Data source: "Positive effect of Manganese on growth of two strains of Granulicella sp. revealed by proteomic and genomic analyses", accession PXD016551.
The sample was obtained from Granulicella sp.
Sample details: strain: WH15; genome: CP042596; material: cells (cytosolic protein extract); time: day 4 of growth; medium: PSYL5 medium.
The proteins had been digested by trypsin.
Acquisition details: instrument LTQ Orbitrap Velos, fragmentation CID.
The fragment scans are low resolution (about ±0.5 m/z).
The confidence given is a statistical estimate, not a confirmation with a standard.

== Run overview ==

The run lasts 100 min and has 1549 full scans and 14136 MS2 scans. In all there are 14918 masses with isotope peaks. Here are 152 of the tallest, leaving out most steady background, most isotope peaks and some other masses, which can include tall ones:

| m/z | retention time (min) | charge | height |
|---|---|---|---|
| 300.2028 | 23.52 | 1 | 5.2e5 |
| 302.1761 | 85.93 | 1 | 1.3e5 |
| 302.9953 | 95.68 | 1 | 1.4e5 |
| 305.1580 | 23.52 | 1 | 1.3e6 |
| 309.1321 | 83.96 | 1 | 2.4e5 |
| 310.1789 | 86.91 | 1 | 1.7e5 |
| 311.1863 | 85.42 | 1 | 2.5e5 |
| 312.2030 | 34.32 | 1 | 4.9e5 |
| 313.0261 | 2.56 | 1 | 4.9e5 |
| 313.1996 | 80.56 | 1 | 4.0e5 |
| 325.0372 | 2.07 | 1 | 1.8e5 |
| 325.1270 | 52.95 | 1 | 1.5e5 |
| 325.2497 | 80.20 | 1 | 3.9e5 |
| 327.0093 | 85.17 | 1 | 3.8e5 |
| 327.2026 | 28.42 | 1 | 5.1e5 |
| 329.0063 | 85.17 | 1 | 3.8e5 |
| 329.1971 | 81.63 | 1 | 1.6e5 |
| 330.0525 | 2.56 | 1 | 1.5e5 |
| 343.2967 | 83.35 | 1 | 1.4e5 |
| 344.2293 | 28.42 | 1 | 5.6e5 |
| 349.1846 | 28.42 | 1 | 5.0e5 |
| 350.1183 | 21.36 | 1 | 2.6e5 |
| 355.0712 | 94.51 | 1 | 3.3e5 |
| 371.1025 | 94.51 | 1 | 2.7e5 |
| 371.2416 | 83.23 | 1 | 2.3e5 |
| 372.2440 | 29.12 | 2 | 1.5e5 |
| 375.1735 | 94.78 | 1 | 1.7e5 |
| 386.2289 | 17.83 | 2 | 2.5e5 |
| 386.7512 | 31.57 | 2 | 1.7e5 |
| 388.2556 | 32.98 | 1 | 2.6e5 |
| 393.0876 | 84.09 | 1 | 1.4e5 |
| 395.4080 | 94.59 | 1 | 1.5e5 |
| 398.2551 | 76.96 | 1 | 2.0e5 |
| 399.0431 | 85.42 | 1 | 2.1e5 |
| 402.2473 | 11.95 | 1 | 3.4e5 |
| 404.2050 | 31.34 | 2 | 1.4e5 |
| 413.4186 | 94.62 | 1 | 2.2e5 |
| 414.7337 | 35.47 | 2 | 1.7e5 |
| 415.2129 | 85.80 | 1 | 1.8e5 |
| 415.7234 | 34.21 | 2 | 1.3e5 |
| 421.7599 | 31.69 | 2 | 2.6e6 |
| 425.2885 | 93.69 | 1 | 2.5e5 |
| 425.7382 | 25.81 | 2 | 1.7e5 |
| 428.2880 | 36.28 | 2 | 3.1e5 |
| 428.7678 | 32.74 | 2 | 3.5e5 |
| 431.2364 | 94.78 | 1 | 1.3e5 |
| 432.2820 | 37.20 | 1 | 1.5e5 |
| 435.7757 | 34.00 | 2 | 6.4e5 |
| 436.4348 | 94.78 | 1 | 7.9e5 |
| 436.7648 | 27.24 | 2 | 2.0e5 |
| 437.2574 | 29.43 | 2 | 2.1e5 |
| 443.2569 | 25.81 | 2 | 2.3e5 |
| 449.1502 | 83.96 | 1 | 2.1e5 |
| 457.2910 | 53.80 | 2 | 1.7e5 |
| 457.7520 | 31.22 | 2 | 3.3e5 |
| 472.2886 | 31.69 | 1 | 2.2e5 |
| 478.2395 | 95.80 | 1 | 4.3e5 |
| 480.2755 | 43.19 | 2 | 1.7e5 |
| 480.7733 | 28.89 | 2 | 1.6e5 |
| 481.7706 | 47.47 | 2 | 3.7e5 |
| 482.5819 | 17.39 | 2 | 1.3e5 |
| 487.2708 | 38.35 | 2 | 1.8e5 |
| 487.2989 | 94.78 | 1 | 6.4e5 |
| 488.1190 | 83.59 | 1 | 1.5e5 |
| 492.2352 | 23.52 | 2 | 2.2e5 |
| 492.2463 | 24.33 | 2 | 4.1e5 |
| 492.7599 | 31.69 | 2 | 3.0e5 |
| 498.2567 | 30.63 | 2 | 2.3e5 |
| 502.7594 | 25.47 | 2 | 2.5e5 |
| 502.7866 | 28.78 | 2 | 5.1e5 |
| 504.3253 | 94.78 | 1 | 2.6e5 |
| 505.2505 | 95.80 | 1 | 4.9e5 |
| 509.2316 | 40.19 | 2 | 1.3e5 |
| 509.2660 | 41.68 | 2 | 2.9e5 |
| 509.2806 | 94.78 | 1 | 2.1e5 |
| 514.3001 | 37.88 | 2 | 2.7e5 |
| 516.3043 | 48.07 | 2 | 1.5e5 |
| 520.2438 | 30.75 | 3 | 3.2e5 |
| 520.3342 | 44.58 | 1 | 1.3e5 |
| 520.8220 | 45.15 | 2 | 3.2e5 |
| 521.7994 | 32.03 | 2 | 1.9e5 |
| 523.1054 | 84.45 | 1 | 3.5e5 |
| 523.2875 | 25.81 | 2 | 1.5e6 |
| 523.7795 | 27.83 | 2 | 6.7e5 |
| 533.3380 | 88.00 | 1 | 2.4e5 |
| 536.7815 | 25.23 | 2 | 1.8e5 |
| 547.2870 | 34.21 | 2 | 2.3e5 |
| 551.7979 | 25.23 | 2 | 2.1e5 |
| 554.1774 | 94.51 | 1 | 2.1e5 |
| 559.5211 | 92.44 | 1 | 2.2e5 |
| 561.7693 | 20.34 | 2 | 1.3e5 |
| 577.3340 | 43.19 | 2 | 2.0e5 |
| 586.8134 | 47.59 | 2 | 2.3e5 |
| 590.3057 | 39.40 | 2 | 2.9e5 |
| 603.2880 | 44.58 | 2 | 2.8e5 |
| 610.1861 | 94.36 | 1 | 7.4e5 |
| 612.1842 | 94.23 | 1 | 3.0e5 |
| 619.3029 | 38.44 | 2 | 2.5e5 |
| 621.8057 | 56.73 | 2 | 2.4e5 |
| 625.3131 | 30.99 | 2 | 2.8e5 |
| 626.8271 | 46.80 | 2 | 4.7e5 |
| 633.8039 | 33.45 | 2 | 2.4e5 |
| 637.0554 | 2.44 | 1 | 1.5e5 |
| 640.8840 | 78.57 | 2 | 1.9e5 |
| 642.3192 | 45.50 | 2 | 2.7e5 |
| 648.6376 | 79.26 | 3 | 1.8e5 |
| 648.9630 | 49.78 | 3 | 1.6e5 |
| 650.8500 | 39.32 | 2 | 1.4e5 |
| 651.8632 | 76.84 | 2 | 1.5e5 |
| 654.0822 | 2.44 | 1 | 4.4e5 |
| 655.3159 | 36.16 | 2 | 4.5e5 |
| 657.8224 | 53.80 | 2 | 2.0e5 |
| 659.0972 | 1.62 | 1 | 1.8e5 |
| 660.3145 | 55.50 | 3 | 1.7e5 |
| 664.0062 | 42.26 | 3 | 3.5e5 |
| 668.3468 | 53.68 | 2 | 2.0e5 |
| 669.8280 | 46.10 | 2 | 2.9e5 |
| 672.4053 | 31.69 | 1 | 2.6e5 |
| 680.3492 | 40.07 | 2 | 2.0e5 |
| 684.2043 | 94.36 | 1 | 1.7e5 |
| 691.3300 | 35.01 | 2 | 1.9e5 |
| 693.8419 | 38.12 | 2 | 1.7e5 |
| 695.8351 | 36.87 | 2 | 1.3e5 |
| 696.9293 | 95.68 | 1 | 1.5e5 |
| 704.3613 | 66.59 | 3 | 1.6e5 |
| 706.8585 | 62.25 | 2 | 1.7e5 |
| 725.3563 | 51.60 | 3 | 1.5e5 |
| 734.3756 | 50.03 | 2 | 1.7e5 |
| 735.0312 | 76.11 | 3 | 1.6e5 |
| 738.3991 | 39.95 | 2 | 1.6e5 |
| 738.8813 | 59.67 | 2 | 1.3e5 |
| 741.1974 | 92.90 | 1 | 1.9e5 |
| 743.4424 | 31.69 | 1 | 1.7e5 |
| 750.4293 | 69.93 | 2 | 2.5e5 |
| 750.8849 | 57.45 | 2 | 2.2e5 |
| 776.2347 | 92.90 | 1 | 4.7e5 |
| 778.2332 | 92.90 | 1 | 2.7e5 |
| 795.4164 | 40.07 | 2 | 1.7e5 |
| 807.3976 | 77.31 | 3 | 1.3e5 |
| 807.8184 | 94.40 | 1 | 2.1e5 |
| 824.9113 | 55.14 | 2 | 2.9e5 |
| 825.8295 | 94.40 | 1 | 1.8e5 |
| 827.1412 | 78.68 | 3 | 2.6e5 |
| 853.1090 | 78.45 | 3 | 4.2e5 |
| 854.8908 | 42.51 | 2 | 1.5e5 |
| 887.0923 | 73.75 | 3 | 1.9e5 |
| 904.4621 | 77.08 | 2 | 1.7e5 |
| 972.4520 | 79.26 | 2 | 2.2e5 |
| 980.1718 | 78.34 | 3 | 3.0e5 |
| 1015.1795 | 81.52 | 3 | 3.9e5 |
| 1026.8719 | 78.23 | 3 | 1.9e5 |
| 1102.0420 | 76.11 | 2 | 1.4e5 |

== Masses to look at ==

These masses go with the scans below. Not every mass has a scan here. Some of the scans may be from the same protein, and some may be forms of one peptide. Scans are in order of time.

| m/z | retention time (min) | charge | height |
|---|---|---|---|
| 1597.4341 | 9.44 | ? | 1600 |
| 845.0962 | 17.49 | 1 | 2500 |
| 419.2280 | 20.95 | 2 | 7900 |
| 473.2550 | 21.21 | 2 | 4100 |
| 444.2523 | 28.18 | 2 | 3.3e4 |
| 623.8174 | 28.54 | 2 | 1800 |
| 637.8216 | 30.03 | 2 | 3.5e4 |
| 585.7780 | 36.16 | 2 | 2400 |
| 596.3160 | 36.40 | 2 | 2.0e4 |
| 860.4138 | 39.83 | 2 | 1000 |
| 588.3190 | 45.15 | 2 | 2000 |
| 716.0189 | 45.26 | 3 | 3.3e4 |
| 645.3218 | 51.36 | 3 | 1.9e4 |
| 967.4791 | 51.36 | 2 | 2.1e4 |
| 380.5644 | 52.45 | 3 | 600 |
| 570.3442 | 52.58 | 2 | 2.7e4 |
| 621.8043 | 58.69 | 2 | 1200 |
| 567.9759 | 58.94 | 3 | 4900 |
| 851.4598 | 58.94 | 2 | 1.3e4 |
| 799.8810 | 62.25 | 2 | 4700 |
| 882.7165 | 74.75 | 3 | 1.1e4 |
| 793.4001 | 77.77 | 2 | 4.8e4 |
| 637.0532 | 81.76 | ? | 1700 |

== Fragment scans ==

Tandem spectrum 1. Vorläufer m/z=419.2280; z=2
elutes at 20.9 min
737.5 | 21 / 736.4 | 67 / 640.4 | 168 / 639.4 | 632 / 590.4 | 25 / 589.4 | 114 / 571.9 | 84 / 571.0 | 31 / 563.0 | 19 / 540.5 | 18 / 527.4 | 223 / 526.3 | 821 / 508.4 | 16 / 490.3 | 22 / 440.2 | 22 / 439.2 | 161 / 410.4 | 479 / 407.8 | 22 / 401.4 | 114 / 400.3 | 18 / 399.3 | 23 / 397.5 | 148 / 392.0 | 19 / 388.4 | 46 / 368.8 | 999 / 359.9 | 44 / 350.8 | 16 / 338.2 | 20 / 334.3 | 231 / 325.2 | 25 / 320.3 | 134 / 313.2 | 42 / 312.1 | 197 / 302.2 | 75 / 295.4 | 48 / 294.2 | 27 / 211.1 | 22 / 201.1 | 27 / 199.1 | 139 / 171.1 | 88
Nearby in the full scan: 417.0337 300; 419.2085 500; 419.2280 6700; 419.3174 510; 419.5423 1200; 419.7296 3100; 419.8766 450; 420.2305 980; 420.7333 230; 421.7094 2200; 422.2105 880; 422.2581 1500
Candidates:
1. TPISTYR, probability 0.99
Peak assignments:
| m/z | ion |
|---|---|
| 338.2 | y2+ |
| 439.2 | y3+ |
| 526.3 | y4+ |
| 639.4 | y5+ |
| 736.4 | y6+ |
| 368.8 | y6++ |
| 199.1 | b2+ |
| 312.1 | b3+ |
| 399.3 | b4+ |
| 294.2 | b3-H2O+ |
| 171.1 | a2+ |
| 320.3 | y5++ or y2-H2O+ |
| 410.4 | p-H2O++ |
| 440.2 | y3+ isotope |
| 527.4 | y4+ isotope |
| 640.4 | y5+ isotope |
| 737.5 | y6+ isotope |

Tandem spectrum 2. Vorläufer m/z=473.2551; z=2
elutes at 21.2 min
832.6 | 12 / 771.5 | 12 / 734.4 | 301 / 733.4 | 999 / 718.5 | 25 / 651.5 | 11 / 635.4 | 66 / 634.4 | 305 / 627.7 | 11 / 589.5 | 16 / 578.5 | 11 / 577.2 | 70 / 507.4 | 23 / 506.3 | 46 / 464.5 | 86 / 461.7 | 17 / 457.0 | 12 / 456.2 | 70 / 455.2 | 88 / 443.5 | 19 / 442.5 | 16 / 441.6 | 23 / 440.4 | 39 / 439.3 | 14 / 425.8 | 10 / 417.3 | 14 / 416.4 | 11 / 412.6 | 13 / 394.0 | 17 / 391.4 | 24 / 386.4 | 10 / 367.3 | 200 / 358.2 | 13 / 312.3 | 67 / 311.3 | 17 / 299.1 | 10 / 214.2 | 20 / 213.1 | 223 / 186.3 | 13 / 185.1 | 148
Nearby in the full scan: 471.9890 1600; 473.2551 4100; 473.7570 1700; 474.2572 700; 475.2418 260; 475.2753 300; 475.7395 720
Candidates:
1. IVVGADSER, probability 0.99
Peak assignments:
| m/z | ion |
|---|---|
| 391.4 | y3+ |
| 506.3 | y4+ |
| 577.2 | y5+ |
| 634.4 | y6+ |
| 733.4 | y7+ |
| 367.3 | y7++ |
| 213.1 | b2+ |
| 312.3 | b3+ |
| 440.4 | b5+ |
| 771.5 | b8+ |
| 185.1 | a2+ |
| 464.5 | p-H2O++ |
| 635.4 | y6+ isotope |
| 734.4 | y7+ isotope |

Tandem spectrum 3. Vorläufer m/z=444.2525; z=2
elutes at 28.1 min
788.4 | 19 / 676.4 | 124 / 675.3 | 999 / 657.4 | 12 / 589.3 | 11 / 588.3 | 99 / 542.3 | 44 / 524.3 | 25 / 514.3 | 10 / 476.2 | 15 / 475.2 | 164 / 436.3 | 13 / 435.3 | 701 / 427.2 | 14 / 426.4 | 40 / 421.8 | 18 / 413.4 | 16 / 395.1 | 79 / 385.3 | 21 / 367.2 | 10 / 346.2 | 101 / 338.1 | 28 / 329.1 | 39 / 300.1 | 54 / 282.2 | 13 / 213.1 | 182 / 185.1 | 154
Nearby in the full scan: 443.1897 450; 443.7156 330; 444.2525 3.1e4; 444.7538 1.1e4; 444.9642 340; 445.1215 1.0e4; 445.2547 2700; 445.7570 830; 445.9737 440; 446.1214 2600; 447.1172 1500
Candidates:
1. VLSIEGNR, probability 0.99
Peak assignments:
| m/z | ion |
|---|---|
| 346.2 | y3+ |
| 475.2 | y4+ |
| 588.3 | y5+ |
| 675.3 | y6+ |
| 338.1 | y6++ |
| 213.1 | b2+ |
| 300.1 | b3+ |
| 542.3 | b5+ |
| 282.2 | b3-H2O+ |
| 524.3 | b5-H2O+ |
| 185.1 | a2+ |
| 385.3 | a4+ |
| 435.3 | p-H2O++ |
| 476.2 | y4+ isotope |
| 589.3 | y5+ isotope |
| 676.4 | y6+ isotope |

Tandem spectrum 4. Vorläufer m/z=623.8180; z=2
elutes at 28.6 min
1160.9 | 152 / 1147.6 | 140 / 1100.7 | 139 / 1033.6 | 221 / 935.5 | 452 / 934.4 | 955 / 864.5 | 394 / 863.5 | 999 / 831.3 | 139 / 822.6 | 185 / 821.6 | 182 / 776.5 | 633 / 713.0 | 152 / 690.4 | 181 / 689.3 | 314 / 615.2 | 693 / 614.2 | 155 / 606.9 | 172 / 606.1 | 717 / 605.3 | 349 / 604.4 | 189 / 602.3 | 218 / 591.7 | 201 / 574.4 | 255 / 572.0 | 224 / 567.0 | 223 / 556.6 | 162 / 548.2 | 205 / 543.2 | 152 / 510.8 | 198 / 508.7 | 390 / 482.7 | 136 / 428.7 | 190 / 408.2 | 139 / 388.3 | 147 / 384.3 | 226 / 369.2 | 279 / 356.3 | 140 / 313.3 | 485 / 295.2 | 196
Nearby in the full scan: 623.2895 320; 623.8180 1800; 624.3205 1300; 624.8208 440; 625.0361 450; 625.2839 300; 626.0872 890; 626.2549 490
Candidates:
1. VNVASSDADGLAK, probability 0.99
Peak assignments:
| m/z | ion |
|---|---|
| 388.3 | y4+ |
| 574.4 | y6+ |
| 689.3 | y7+ |
| 776.5 | y8+ |
| 863.5 | y9+ |
| 934.4 | y10+ |
| 1033.6 | y11+ |
| 1147.6 | y12+ |
| 313.3 | b3+ |
| 384.3 | b4+ |
| 295.2 | b3-H2O+ |
| 356.3 | a4+ |
| 615.2 | p-H2O++ |
| 690.4 | y7+ isotope |
| 864.5 | y9+ isotope |
| 935.5 | y10+ isotope |

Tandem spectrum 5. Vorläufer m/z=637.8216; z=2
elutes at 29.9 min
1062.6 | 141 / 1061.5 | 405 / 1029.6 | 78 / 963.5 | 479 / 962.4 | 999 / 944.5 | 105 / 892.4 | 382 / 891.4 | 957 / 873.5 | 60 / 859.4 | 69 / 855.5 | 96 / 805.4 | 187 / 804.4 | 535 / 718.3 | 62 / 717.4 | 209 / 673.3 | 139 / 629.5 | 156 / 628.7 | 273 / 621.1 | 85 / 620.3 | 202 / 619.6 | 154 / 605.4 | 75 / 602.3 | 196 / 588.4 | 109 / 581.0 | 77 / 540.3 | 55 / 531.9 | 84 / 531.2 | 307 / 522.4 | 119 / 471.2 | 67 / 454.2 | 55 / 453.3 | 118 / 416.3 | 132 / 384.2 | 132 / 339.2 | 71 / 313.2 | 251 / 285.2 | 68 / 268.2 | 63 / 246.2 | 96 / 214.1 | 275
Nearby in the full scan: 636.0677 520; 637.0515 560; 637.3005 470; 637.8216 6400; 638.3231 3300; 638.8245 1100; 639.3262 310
Candidates:
1. VNVASSDADGLAR, probability 0.99
Peak assignments:
| m/z | ion |
|---|---|
| 246.2 | y2+ |
| 416.3 | y4+ |
| 531.2 | y5+ |
| 602.3 | y6+ |
| 717.4 | y7+ |
| 804.4 | y8+ |
| 891.4 | y9+ |
| 962.4 | y10+ |
| 1061.5 | y11+ |
| 588.4 | y12++ |
| 214.1 | b2+ |
| 313.2 | b3+ |
| 384.2 | b4+ |
| 471.2 | b5+ |
| 673.3 | b7+ |
| 859.4 | b9+ |
| 1029.6 | b11+ |
| 873.5 | y9-H2O+ |
| 944.5 | y10-H2O+ |
| 522.4 | y11-H2O++ |
| 453.3 | b5-H2O+ |
| 540.3 | b6-H2O+ |
| 285.2 | a3+ |
| 628.7 | p-H2O++ |
| 718.3 | y7+ isotope |
| 805.4 | y8+ isotope |
| 892.4 | y9+ isotope |
| 963.5 | y10+ isotope |
| 1062.6 | y11+ isotope |

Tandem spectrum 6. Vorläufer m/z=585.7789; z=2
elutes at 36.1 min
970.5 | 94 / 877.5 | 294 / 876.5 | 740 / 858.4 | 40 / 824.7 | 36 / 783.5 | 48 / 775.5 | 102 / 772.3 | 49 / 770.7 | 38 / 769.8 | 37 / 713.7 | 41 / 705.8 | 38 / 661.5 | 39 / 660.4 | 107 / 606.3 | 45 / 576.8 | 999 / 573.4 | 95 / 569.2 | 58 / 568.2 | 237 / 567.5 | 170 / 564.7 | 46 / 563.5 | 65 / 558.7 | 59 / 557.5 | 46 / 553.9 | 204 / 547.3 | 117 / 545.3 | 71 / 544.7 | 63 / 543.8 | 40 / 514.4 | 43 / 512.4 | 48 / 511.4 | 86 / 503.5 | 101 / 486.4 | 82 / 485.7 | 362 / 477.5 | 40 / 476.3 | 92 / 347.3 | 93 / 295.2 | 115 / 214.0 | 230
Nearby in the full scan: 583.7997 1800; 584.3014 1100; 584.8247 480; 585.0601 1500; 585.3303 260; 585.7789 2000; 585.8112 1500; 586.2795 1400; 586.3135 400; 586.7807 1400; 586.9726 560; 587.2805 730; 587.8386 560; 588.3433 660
Candidates:
1. FM(+15.99)TDLAEATR, probability 0.99
Peak assignments:
| m/z | ion |
|---|---|
| 347.3 | y3+ |
| 476.3 | y4+ |
| 547.3 | y5+ |
| 660.4 | y6+ |
| 775.5 | y7+ |
| 876.5 | y8+ |
| 295.2 | b2+ |
| 511.4 | b4+ |
| 858.4 | y8-H2O+ |
| 503.5 | y9-H2O++ |
| 606.3 | b5-H2O+ |
| 576.8 | p-H2O++ |
| 477.5 | y4+ isotope |
| 661.5 | y6+ isotope |
| 877.5 | y8+ isotope |

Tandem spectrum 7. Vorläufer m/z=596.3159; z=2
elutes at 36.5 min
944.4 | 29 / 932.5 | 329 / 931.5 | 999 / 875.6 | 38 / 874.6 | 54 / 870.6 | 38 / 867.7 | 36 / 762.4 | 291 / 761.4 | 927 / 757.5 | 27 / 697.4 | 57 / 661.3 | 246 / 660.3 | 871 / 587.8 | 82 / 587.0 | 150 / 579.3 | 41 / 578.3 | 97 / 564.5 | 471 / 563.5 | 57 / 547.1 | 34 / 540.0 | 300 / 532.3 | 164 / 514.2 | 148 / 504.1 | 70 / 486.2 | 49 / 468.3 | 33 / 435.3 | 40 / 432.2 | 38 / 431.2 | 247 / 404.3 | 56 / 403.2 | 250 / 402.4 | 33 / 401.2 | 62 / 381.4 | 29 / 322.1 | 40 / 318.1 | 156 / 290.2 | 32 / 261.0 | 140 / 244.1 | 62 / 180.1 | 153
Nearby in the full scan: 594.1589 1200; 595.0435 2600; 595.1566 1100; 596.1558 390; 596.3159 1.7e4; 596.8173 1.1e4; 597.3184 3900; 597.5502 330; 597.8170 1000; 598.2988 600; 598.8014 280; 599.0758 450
Candidates:
1. IM(+15.99)GITPQIM(+15.99)R, probability 0.99
Peak assignments:
| m/z | ion |
|---|---|
| 322.1 | y2+ |
| 435.3 | y3+ |
| 563.5 | y4+ |
| 660.3 | y5+ |
| 761.4 | y6+ |
| 381.4 | y6++ |
| 874.6 | y7+ |
| 931.5 | y8+ |
| 540.0 | y9++ |
| 261.0 | b2+ |
| 318.1 | b3+ |
| 431.2 | b4+ |
| 532.3 | b5+ |
| 757.5 | b7+ |
| 870.6 | b8+ |
| 244.1 | b2-NH3+ |
| 514.2 | b5-H2O+ |
| 290.2 | a3+ |
| 403.2 | a4+ |
| 432.2 | b4+ isotope |
| 661.3 | y5+ isotope |
| 762.4 | y6+ isotope |
| 875.6 | y7+ isotope |
| 932.5 | y8+ isotope |

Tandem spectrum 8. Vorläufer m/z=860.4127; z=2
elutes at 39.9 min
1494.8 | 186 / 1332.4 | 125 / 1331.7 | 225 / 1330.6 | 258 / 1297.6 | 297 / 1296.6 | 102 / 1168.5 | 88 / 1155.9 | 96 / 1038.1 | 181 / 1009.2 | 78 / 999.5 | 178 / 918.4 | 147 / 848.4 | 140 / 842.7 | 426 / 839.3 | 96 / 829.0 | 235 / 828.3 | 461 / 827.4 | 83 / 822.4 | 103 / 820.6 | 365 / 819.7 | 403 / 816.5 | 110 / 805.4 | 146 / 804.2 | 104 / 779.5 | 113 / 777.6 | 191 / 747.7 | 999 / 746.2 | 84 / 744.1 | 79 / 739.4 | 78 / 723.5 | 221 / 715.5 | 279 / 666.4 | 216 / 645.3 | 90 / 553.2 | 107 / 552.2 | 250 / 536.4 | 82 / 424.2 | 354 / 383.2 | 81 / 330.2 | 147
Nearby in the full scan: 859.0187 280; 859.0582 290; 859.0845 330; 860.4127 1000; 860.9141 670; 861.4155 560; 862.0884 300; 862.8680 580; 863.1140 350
Candidates:
1. ILYGM(+15.99)QEM(+15.99)GLQYNK, probability 0.30
Peak assignments:
| m/z | ion |
|---|---|
| 424.2 | y3+ |
| 552.2 | y4+ |
| 1330.6 | y11+ |
| 747.7 | y12++ |
| 804.2 | y13++ |
| 1168.5 | b10+ |
| 1296.6 | b11+ |
| 553.2 | y4+ isotope |
| 1331.7 | y11+ isotope |

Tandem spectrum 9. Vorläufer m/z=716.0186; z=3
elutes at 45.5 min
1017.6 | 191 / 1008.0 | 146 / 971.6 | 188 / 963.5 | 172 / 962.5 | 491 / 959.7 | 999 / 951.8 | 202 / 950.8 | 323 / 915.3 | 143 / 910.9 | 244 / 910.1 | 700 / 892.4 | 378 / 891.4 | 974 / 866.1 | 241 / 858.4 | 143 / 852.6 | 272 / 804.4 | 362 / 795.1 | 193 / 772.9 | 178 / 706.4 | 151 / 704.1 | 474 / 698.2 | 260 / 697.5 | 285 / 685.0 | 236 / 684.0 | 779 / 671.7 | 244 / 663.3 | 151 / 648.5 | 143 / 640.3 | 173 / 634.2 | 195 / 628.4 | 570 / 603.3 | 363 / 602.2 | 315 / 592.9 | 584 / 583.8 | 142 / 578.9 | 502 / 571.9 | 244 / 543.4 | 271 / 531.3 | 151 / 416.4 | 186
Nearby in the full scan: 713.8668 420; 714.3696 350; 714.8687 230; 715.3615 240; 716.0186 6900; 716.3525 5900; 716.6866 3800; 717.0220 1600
Candidates: unknown

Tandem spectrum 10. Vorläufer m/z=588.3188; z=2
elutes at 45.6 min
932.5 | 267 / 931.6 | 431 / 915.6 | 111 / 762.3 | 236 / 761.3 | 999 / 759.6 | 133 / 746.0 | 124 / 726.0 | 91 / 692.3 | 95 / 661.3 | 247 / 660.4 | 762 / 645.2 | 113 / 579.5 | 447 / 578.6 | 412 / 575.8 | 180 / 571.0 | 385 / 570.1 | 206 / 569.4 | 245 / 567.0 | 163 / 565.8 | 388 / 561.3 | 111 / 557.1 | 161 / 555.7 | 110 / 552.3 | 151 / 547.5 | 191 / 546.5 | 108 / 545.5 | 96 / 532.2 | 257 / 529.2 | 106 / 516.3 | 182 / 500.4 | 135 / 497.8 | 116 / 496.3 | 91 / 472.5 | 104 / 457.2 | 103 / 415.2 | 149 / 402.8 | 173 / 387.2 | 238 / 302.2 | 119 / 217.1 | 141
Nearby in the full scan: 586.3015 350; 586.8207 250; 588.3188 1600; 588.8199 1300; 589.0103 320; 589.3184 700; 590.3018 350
Against scan 7, this peptide measures about 15.99 Da lighter. Shared peaks include scan 7's y5+, y6+ and y8+. Moved by the same mass: scan 7's b3+ to 302.2, b4+ to 415.2, b5+ to 516.3.
Candidates:
1. IMGITPQIM(+15.99)R, probability 0.99
Peak assignments:
| m/z | ion |
|---|---|
| 660.4 | y5+ |
| 761.3 | y6+ |
| 931.6 | y8+ |
| 302.2 | b3+ |
| 415.2 | b4+ |
| 516.3 | b5+ |
| 217.1 | a2+ |
| 387.2 | a4+ |
| 579.5 | p-H2O++ |
| 661.3 | y5+ isotope |
| 762.3 | y6+ isotope |
| 932.5 | y8+ isotope |

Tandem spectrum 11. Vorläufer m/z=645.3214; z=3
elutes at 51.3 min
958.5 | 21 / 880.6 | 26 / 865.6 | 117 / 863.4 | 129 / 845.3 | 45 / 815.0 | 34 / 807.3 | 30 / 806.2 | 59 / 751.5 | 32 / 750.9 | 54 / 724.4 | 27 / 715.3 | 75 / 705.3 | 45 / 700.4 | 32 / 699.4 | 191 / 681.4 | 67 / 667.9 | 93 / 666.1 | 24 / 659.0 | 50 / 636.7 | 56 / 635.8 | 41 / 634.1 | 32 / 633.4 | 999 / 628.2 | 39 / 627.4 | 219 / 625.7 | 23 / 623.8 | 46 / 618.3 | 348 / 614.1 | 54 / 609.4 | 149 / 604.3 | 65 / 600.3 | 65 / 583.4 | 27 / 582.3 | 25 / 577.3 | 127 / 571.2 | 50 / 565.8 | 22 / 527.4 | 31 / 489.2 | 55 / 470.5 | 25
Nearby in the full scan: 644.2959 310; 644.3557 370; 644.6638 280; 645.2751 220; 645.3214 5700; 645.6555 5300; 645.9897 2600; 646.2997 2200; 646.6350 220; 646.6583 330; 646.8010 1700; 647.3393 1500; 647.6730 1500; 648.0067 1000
Candidates:
1. GETQALVSATLGTTDDAQR, probability 0.99
Peak assignments:
| m/z | ion |
|---|---|
| 489.2 | y4+ |
| 604.3 | y5+ |
| 705.3 | y6+ |
| 863.4 | y8+ |
| 618.3 | y12++ |
| 667.9 | y13++ |
| 724.4 | y14++ |
| 600.3 | b6+ |
| 699.4 | b7+ |
| 958.5 | b10+ |
| 609.4 | y12-H2O++ |
| 865.6 | y17-H2O++ |
| 582.3 | b6-H2O+ |
| 681.4 | b7-H2O+ |
| 700.4 | b7+ isotope |

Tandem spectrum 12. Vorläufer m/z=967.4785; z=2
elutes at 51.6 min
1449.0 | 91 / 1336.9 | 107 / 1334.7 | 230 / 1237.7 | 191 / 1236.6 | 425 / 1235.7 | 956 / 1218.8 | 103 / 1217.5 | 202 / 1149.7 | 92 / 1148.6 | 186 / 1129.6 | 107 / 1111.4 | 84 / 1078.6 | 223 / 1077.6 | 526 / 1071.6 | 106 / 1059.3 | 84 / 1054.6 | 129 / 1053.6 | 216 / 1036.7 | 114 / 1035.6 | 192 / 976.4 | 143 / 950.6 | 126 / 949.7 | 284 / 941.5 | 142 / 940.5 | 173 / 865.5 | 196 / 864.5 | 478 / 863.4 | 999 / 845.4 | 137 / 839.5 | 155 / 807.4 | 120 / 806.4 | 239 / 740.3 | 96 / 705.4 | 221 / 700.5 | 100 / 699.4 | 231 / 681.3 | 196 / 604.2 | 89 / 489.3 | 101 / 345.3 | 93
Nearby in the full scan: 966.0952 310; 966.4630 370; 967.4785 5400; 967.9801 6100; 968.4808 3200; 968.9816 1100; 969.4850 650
Same neutral mass as scan 11, at another charge and at about the same time. Recurring here: that scan's b7+, y4+, y5+, y6+ and y8+.
Candidates:
1. GETQALVSATLGTTDDAQR, probability 0.99
Peak assignments:
| m/z | ion |
|---|---|
| 489.3 | y4+ |
| 604.2 | y5+ |
| 705.4 | y6+ |
| 806.4 | y7+ |
| 863.4 | y8+ |
| 976.4 | y9+ |
| 1077.6 | y10+ |
| 1148.6 | y11+ |
| 1235.7 | y12+ |
| 1334.7 | y13+ |
| 699.4 | b7+ |
| 1071.6 | b11+ |
| 845.4 | y8-H2O+ |
| 1217.5 | y12-H2O+ |
| 681.3 | b7-H2O+ |
| 839.5 | b9-H2O+ |
| 940.5 | b10-H2O+ |
| 1053.6 | b11-H2O+ |
| 700.5 | b7+ isotope |
| 807.4 | y7+ isotope |
| 864.5 | y8+ isotope |
| 1078.6 | y10+ isotope |
| 1149.7 | y11+ isotope |
| 1236.6 | y12+ isotope |

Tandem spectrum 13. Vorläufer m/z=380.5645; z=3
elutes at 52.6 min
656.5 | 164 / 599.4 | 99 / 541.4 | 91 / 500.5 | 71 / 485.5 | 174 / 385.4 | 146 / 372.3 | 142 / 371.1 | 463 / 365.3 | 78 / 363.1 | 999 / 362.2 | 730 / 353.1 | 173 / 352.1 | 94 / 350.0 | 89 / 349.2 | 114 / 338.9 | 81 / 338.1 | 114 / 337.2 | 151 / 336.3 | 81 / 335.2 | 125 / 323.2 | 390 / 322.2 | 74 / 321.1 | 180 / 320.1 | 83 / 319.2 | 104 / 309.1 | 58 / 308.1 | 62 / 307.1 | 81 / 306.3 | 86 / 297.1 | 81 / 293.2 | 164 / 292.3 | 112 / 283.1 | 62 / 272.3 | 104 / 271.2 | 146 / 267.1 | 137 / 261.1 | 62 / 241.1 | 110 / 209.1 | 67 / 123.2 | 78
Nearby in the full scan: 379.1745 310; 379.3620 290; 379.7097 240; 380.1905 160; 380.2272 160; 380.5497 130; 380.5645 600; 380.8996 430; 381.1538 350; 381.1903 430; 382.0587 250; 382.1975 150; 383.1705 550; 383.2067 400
Candidates:
1. AVTVEVGVLPR, probability 0.99
Peak assignments:
| m/z | ion |
|---|---|
| 385.4 | y3+ |
| 541.4 | y5+ |
| 271.2 | y5++ |
| 321.1 | y6++ |
| 485.5 | y9++ |
| 371.1 | b4+ |
| 500.5 | b5+ |
| 599.4 | b6+ |
| 656.5 | b7+ |
| 272.3 | y2+ or b3+ |

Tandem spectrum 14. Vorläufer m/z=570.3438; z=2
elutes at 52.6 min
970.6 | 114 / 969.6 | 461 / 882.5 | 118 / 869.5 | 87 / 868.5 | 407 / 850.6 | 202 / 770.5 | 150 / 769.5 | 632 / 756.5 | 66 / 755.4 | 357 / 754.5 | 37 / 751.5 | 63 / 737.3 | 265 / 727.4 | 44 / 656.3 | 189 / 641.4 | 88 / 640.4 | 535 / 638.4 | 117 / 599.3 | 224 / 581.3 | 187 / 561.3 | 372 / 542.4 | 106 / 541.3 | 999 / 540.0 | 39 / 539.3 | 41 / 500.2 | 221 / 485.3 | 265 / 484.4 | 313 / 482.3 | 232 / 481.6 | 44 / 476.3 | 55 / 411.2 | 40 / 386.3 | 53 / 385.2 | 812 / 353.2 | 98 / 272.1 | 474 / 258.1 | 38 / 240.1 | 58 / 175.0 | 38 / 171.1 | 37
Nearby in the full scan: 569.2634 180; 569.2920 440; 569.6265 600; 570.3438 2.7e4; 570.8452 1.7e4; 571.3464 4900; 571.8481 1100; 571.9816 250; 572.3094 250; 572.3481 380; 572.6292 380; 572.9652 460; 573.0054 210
Same neutral mass as scan 13, at another charge and at about the same time. Recurring here: scan 13's b5+, b6+, b7+, y3+ and y5+.
Candidates:
1. AVTVEVGVLPR, probability 0.99
Peak assignments:
| m/z | ion |
|---|---|
| 175.0 | y1+ |
| 385.2 | y3+ |
| 484.4 | y4+ |
| 541.3 | y5+ |
| 640.4 | y6+ |
| 769.5 | y7+ |
| 868.5 | y8+ |
| 969.6 | y9+ |
| 171.1 | b2+ |
| 500.2 | b5+ |
| 599.3 | b6+ |
| 656.3 | b7+ |
| 755.4 | b8+ |
| 751.5 | y7-H2O+ |
| 476.3 | y9-H2O++ |
| 353.2 | b4-H2O+ |
| 482.3 | b5-H2O+ |
| 581.3 | b6-H2O+ |
| 638.4 | b7-H2O+ |
| 737.3 | b8-H2O+ |
| 727.4 | a8+ |
| 272.1 | y2+ or b3+ |
| 850.6 | y8-H2O+ or b9-H2O+ |
| 561.3 | p-H2O++ |
| 386.3 | y3+ isotope |
| 542.4 | y5+ isotope |
| 641.4 | y6+ isotope |
| 756.5 | b8+ isotope |
| 770.5 | y7+ isotope |
| 869.5 | y8+ isotope |
| 970.6 | y9+ isotope |

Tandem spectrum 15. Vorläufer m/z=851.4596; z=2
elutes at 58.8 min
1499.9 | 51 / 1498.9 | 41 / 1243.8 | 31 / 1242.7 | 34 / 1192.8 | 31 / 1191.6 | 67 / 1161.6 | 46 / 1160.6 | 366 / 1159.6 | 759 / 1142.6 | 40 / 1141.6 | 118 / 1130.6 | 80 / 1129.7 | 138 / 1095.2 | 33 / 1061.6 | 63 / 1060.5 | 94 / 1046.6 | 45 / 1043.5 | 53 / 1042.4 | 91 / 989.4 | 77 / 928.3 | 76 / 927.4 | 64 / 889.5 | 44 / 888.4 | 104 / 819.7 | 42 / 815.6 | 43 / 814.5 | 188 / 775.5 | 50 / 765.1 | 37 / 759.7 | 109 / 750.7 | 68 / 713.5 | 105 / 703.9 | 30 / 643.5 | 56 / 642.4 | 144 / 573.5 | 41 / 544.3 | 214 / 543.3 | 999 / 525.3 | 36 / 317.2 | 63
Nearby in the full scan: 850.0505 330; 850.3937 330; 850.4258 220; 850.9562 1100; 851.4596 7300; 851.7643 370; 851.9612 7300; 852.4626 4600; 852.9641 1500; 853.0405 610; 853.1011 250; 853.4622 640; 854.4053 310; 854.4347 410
Candidates:
1. AIQM(+15.99)ISDITAVPEIGK, probability 0.99
Peak assignments:
| m/z | ion |
|---|---|
| 317.2 | y3+ |
| 543.3 | y5+ |
| 642.4 | y6+ |
| 713.5 | y7+ |
| 814.5 | y8+ |
| 1129.7 | y11+ |
| 1242.7 | y12+ |
| 759.7 | y14++ |
| 573.5 | b5+ |
| 775.5 | b7+ |
| 888.4 | b8+ |
| 989.4 | b9+ |
| 1060.5 | b10+ |
| 1159.6 | b11+ |
| 1498.9 | b14+ |
| 525.3 | y5-H2O+ |
| 1499.9 | y14-H2O+ |
| 1141.6 | b11-H2O+ |
| 1042.4 | y10+ or b10-H2O+ |
| 544.3 | y5+ isotope |
| 643.5 | y6+ isotope |
| 815.6 | y8+ isotope |
| 889.5 | b8+ isotope |
| 1061.6 | b10+ isotope |
| 1130.6 | y11+ isotope |
| 1160.6 | b11+ isotope |
| 1243.8 | y12+ isotope |

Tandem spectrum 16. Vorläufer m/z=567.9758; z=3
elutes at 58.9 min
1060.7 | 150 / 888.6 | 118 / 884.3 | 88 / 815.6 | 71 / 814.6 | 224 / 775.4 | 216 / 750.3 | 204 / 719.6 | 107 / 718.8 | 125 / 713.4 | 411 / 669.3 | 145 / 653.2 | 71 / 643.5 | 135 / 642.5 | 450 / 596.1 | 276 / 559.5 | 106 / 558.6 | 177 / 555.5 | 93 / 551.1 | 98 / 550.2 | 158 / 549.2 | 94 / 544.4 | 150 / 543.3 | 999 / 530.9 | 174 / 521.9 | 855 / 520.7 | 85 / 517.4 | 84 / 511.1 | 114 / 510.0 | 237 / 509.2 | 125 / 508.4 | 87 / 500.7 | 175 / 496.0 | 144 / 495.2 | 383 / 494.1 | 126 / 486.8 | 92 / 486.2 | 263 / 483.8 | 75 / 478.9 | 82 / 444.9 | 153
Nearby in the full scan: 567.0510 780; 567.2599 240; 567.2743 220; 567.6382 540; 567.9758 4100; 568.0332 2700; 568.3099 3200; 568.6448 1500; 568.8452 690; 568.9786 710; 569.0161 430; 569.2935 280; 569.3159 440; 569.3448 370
The same neutral mass as scan 15, in a different charge state and at about the same time. Recurring here: that scan's b7+, b8+, b10+, y5+, y6+, y7+ and y8+.
Candidates:
1. AIQM(+15.99)ISDITAVPEIGK, probability 0.90
Peak assignments:
| m/z | ion |
|---|---|
| 543.3 | y5+ |
| 642.5 | y6+ |
| 713.4 | y7+ |
| 814.6 | y8+ |
| 521.9 | y10++ |
| 775.4 | b7+ |
| 888.6 | b8+ |
| 444.9 | b8++ |
| 495.2 | b9++ |
| 1060.7 | b10+ |
| 530.9 | b10++ |
| 555.5 | b5-H2O+ |
| 544.4 | y5+ isotope |
| 643.5 | y6+ isotope |
| 815.6 | y8+ isotope |

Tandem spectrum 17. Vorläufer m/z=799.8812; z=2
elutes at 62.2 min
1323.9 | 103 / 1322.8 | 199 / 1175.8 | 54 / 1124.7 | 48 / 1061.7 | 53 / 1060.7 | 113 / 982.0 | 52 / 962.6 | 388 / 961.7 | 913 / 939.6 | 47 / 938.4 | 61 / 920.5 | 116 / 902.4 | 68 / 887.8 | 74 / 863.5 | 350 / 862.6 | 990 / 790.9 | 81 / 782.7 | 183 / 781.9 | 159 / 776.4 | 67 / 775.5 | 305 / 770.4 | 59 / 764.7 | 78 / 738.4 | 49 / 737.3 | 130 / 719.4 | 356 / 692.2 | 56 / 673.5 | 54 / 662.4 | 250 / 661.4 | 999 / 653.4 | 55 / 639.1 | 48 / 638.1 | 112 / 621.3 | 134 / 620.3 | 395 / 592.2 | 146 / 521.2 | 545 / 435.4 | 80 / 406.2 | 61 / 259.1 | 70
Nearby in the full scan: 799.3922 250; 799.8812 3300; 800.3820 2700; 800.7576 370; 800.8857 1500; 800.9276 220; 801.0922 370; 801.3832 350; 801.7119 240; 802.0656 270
Candidates: unknown

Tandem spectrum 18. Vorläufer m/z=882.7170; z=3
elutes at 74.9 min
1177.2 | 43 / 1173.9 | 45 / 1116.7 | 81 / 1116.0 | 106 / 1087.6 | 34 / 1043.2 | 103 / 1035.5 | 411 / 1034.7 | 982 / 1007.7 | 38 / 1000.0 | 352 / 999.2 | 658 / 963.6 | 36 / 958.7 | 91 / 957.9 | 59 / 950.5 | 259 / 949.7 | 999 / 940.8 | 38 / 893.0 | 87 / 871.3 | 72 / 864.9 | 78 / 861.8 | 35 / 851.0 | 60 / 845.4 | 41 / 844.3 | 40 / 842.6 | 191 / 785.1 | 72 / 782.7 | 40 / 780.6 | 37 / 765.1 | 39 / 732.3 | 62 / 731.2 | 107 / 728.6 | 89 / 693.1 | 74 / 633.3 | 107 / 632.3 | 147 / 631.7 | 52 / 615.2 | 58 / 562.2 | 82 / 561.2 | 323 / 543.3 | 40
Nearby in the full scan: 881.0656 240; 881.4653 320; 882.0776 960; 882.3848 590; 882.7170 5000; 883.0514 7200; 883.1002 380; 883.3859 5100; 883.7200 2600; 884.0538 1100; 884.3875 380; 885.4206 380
Candidates: unassigned

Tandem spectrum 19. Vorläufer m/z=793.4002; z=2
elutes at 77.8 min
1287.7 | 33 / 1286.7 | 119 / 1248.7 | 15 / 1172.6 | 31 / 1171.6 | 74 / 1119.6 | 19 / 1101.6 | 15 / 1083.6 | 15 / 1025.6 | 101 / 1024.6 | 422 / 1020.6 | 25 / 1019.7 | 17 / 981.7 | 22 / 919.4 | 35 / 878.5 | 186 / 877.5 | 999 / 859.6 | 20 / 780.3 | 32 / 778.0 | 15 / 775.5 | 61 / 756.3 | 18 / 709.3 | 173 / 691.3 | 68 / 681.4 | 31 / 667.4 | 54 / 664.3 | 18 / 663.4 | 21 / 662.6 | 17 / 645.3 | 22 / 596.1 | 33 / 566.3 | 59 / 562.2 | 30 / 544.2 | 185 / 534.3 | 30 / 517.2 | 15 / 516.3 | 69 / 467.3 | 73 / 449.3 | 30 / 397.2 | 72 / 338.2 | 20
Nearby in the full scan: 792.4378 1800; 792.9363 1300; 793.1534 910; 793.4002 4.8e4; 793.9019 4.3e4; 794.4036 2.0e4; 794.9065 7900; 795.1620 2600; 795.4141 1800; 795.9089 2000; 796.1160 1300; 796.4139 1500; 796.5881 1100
Candidates:
1. EGIDFFPLTVEYR, probability 0.99
Peak assignments:
| m/z | ion |
|---|---|
| 338.2 | y2+ |
| 467.3 | y3+ |
| 566.3 | y4+ |
| 667.4 | y5+ |
| 877.5 | y7+ |
| 1024.6 | y8+ |
| 1171.6 | y9+ |
| 1286.7 | y10+ |
| 562.2 | b5+ |
| 709.3 | b6+ |
| 919.4 | b8+ |
| 1020.6 | b9+ |
| 1119.6 | b10+ |
| 449.3 | y3-H2O+ |
| 397.2 | b4-H2O+ |
| 544.2 | b5-H2O+ |
| 691.3 | b6-H2O+ |
| 1101.6 | b10-H2O+ |
| 534.3 | a5+ |
| 681.4 | a6+ |
| 878.5 | y7+ isotope |
| 1025.6 | y8+ isotope |
| 1172.6 | y9+ isotope |
| 1287.7 | y10+ isotope |

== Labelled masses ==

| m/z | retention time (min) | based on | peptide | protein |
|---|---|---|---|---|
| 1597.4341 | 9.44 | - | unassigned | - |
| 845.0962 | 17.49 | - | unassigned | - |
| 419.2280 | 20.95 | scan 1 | TPISTYR | gyrA |
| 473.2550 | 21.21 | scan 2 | IVVGADSER | UDP-glucose 6-dehydrogenase (A0A7W7ZH27) |
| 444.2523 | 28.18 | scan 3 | VLSIEGNR | pnp |
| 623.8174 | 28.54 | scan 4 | VNVASSDADGLAK | a variant or close relative of pnp |
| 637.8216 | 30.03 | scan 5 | VNVASSDADGLAR | pnp |
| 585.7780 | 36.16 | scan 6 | FM(+15.99)TDLAEATR | UDP-glucose 6-dehydrogenase (A0A7W7ZH27) |
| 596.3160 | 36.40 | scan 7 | IM(+15.99)GITPQIM(+15.99)R | pnp |
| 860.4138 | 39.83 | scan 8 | ILYGM(+15.99)QEM(+15.99)GLQYNK (only a guess) | gyrA, if the peptide is right |
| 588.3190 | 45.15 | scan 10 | IMGITPQIM(+15.99)R | pnp |
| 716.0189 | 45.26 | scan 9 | unassigned | - |
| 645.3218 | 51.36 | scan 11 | GETQALVSATLGTTDDAQR | pnp |
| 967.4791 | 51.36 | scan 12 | GETQALVSATLGTTDDAQR | pnp |
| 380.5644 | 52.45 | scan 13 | AVTVEVGVLPR | a variant or close relative of pnp |
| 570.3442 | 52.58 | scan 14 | AVTVEVGVLPR | a variant or close relative of pnp |
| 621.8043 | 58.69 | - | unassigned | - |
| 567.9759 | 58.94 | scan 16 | AIQM(+15.99)ISDITAVPEIGK | pnp |
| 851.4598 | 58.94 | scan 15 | AIQM(+15.99)ISDITAVPEIGK | pnp |
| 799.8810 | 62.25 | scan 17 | unassigned | - |
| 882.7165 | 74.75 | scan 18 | unassigned | - |
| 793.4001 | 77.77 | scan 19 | EGIDFFPLTVEYR | pnp |
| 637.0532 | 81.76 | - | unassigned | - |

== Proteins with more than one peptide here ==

- Scans 2 and 6: 2 peptides of UDP-glucose 6-dehydrogenase (HDF16_004467, A0A7W7ZH27, Granulicella aggregans). These scans cover residues 69-78 and 171-179 of its 471 residues.
- Scans 3, 4, 5, 7, 10, 11, 12, 13, 14, 15, 16 and 19: 8 peptides of Polyribonucleotide nucleotidyltransferase (pnp, A0A7W8E554, Granulicella aggregans) or of its close relatives.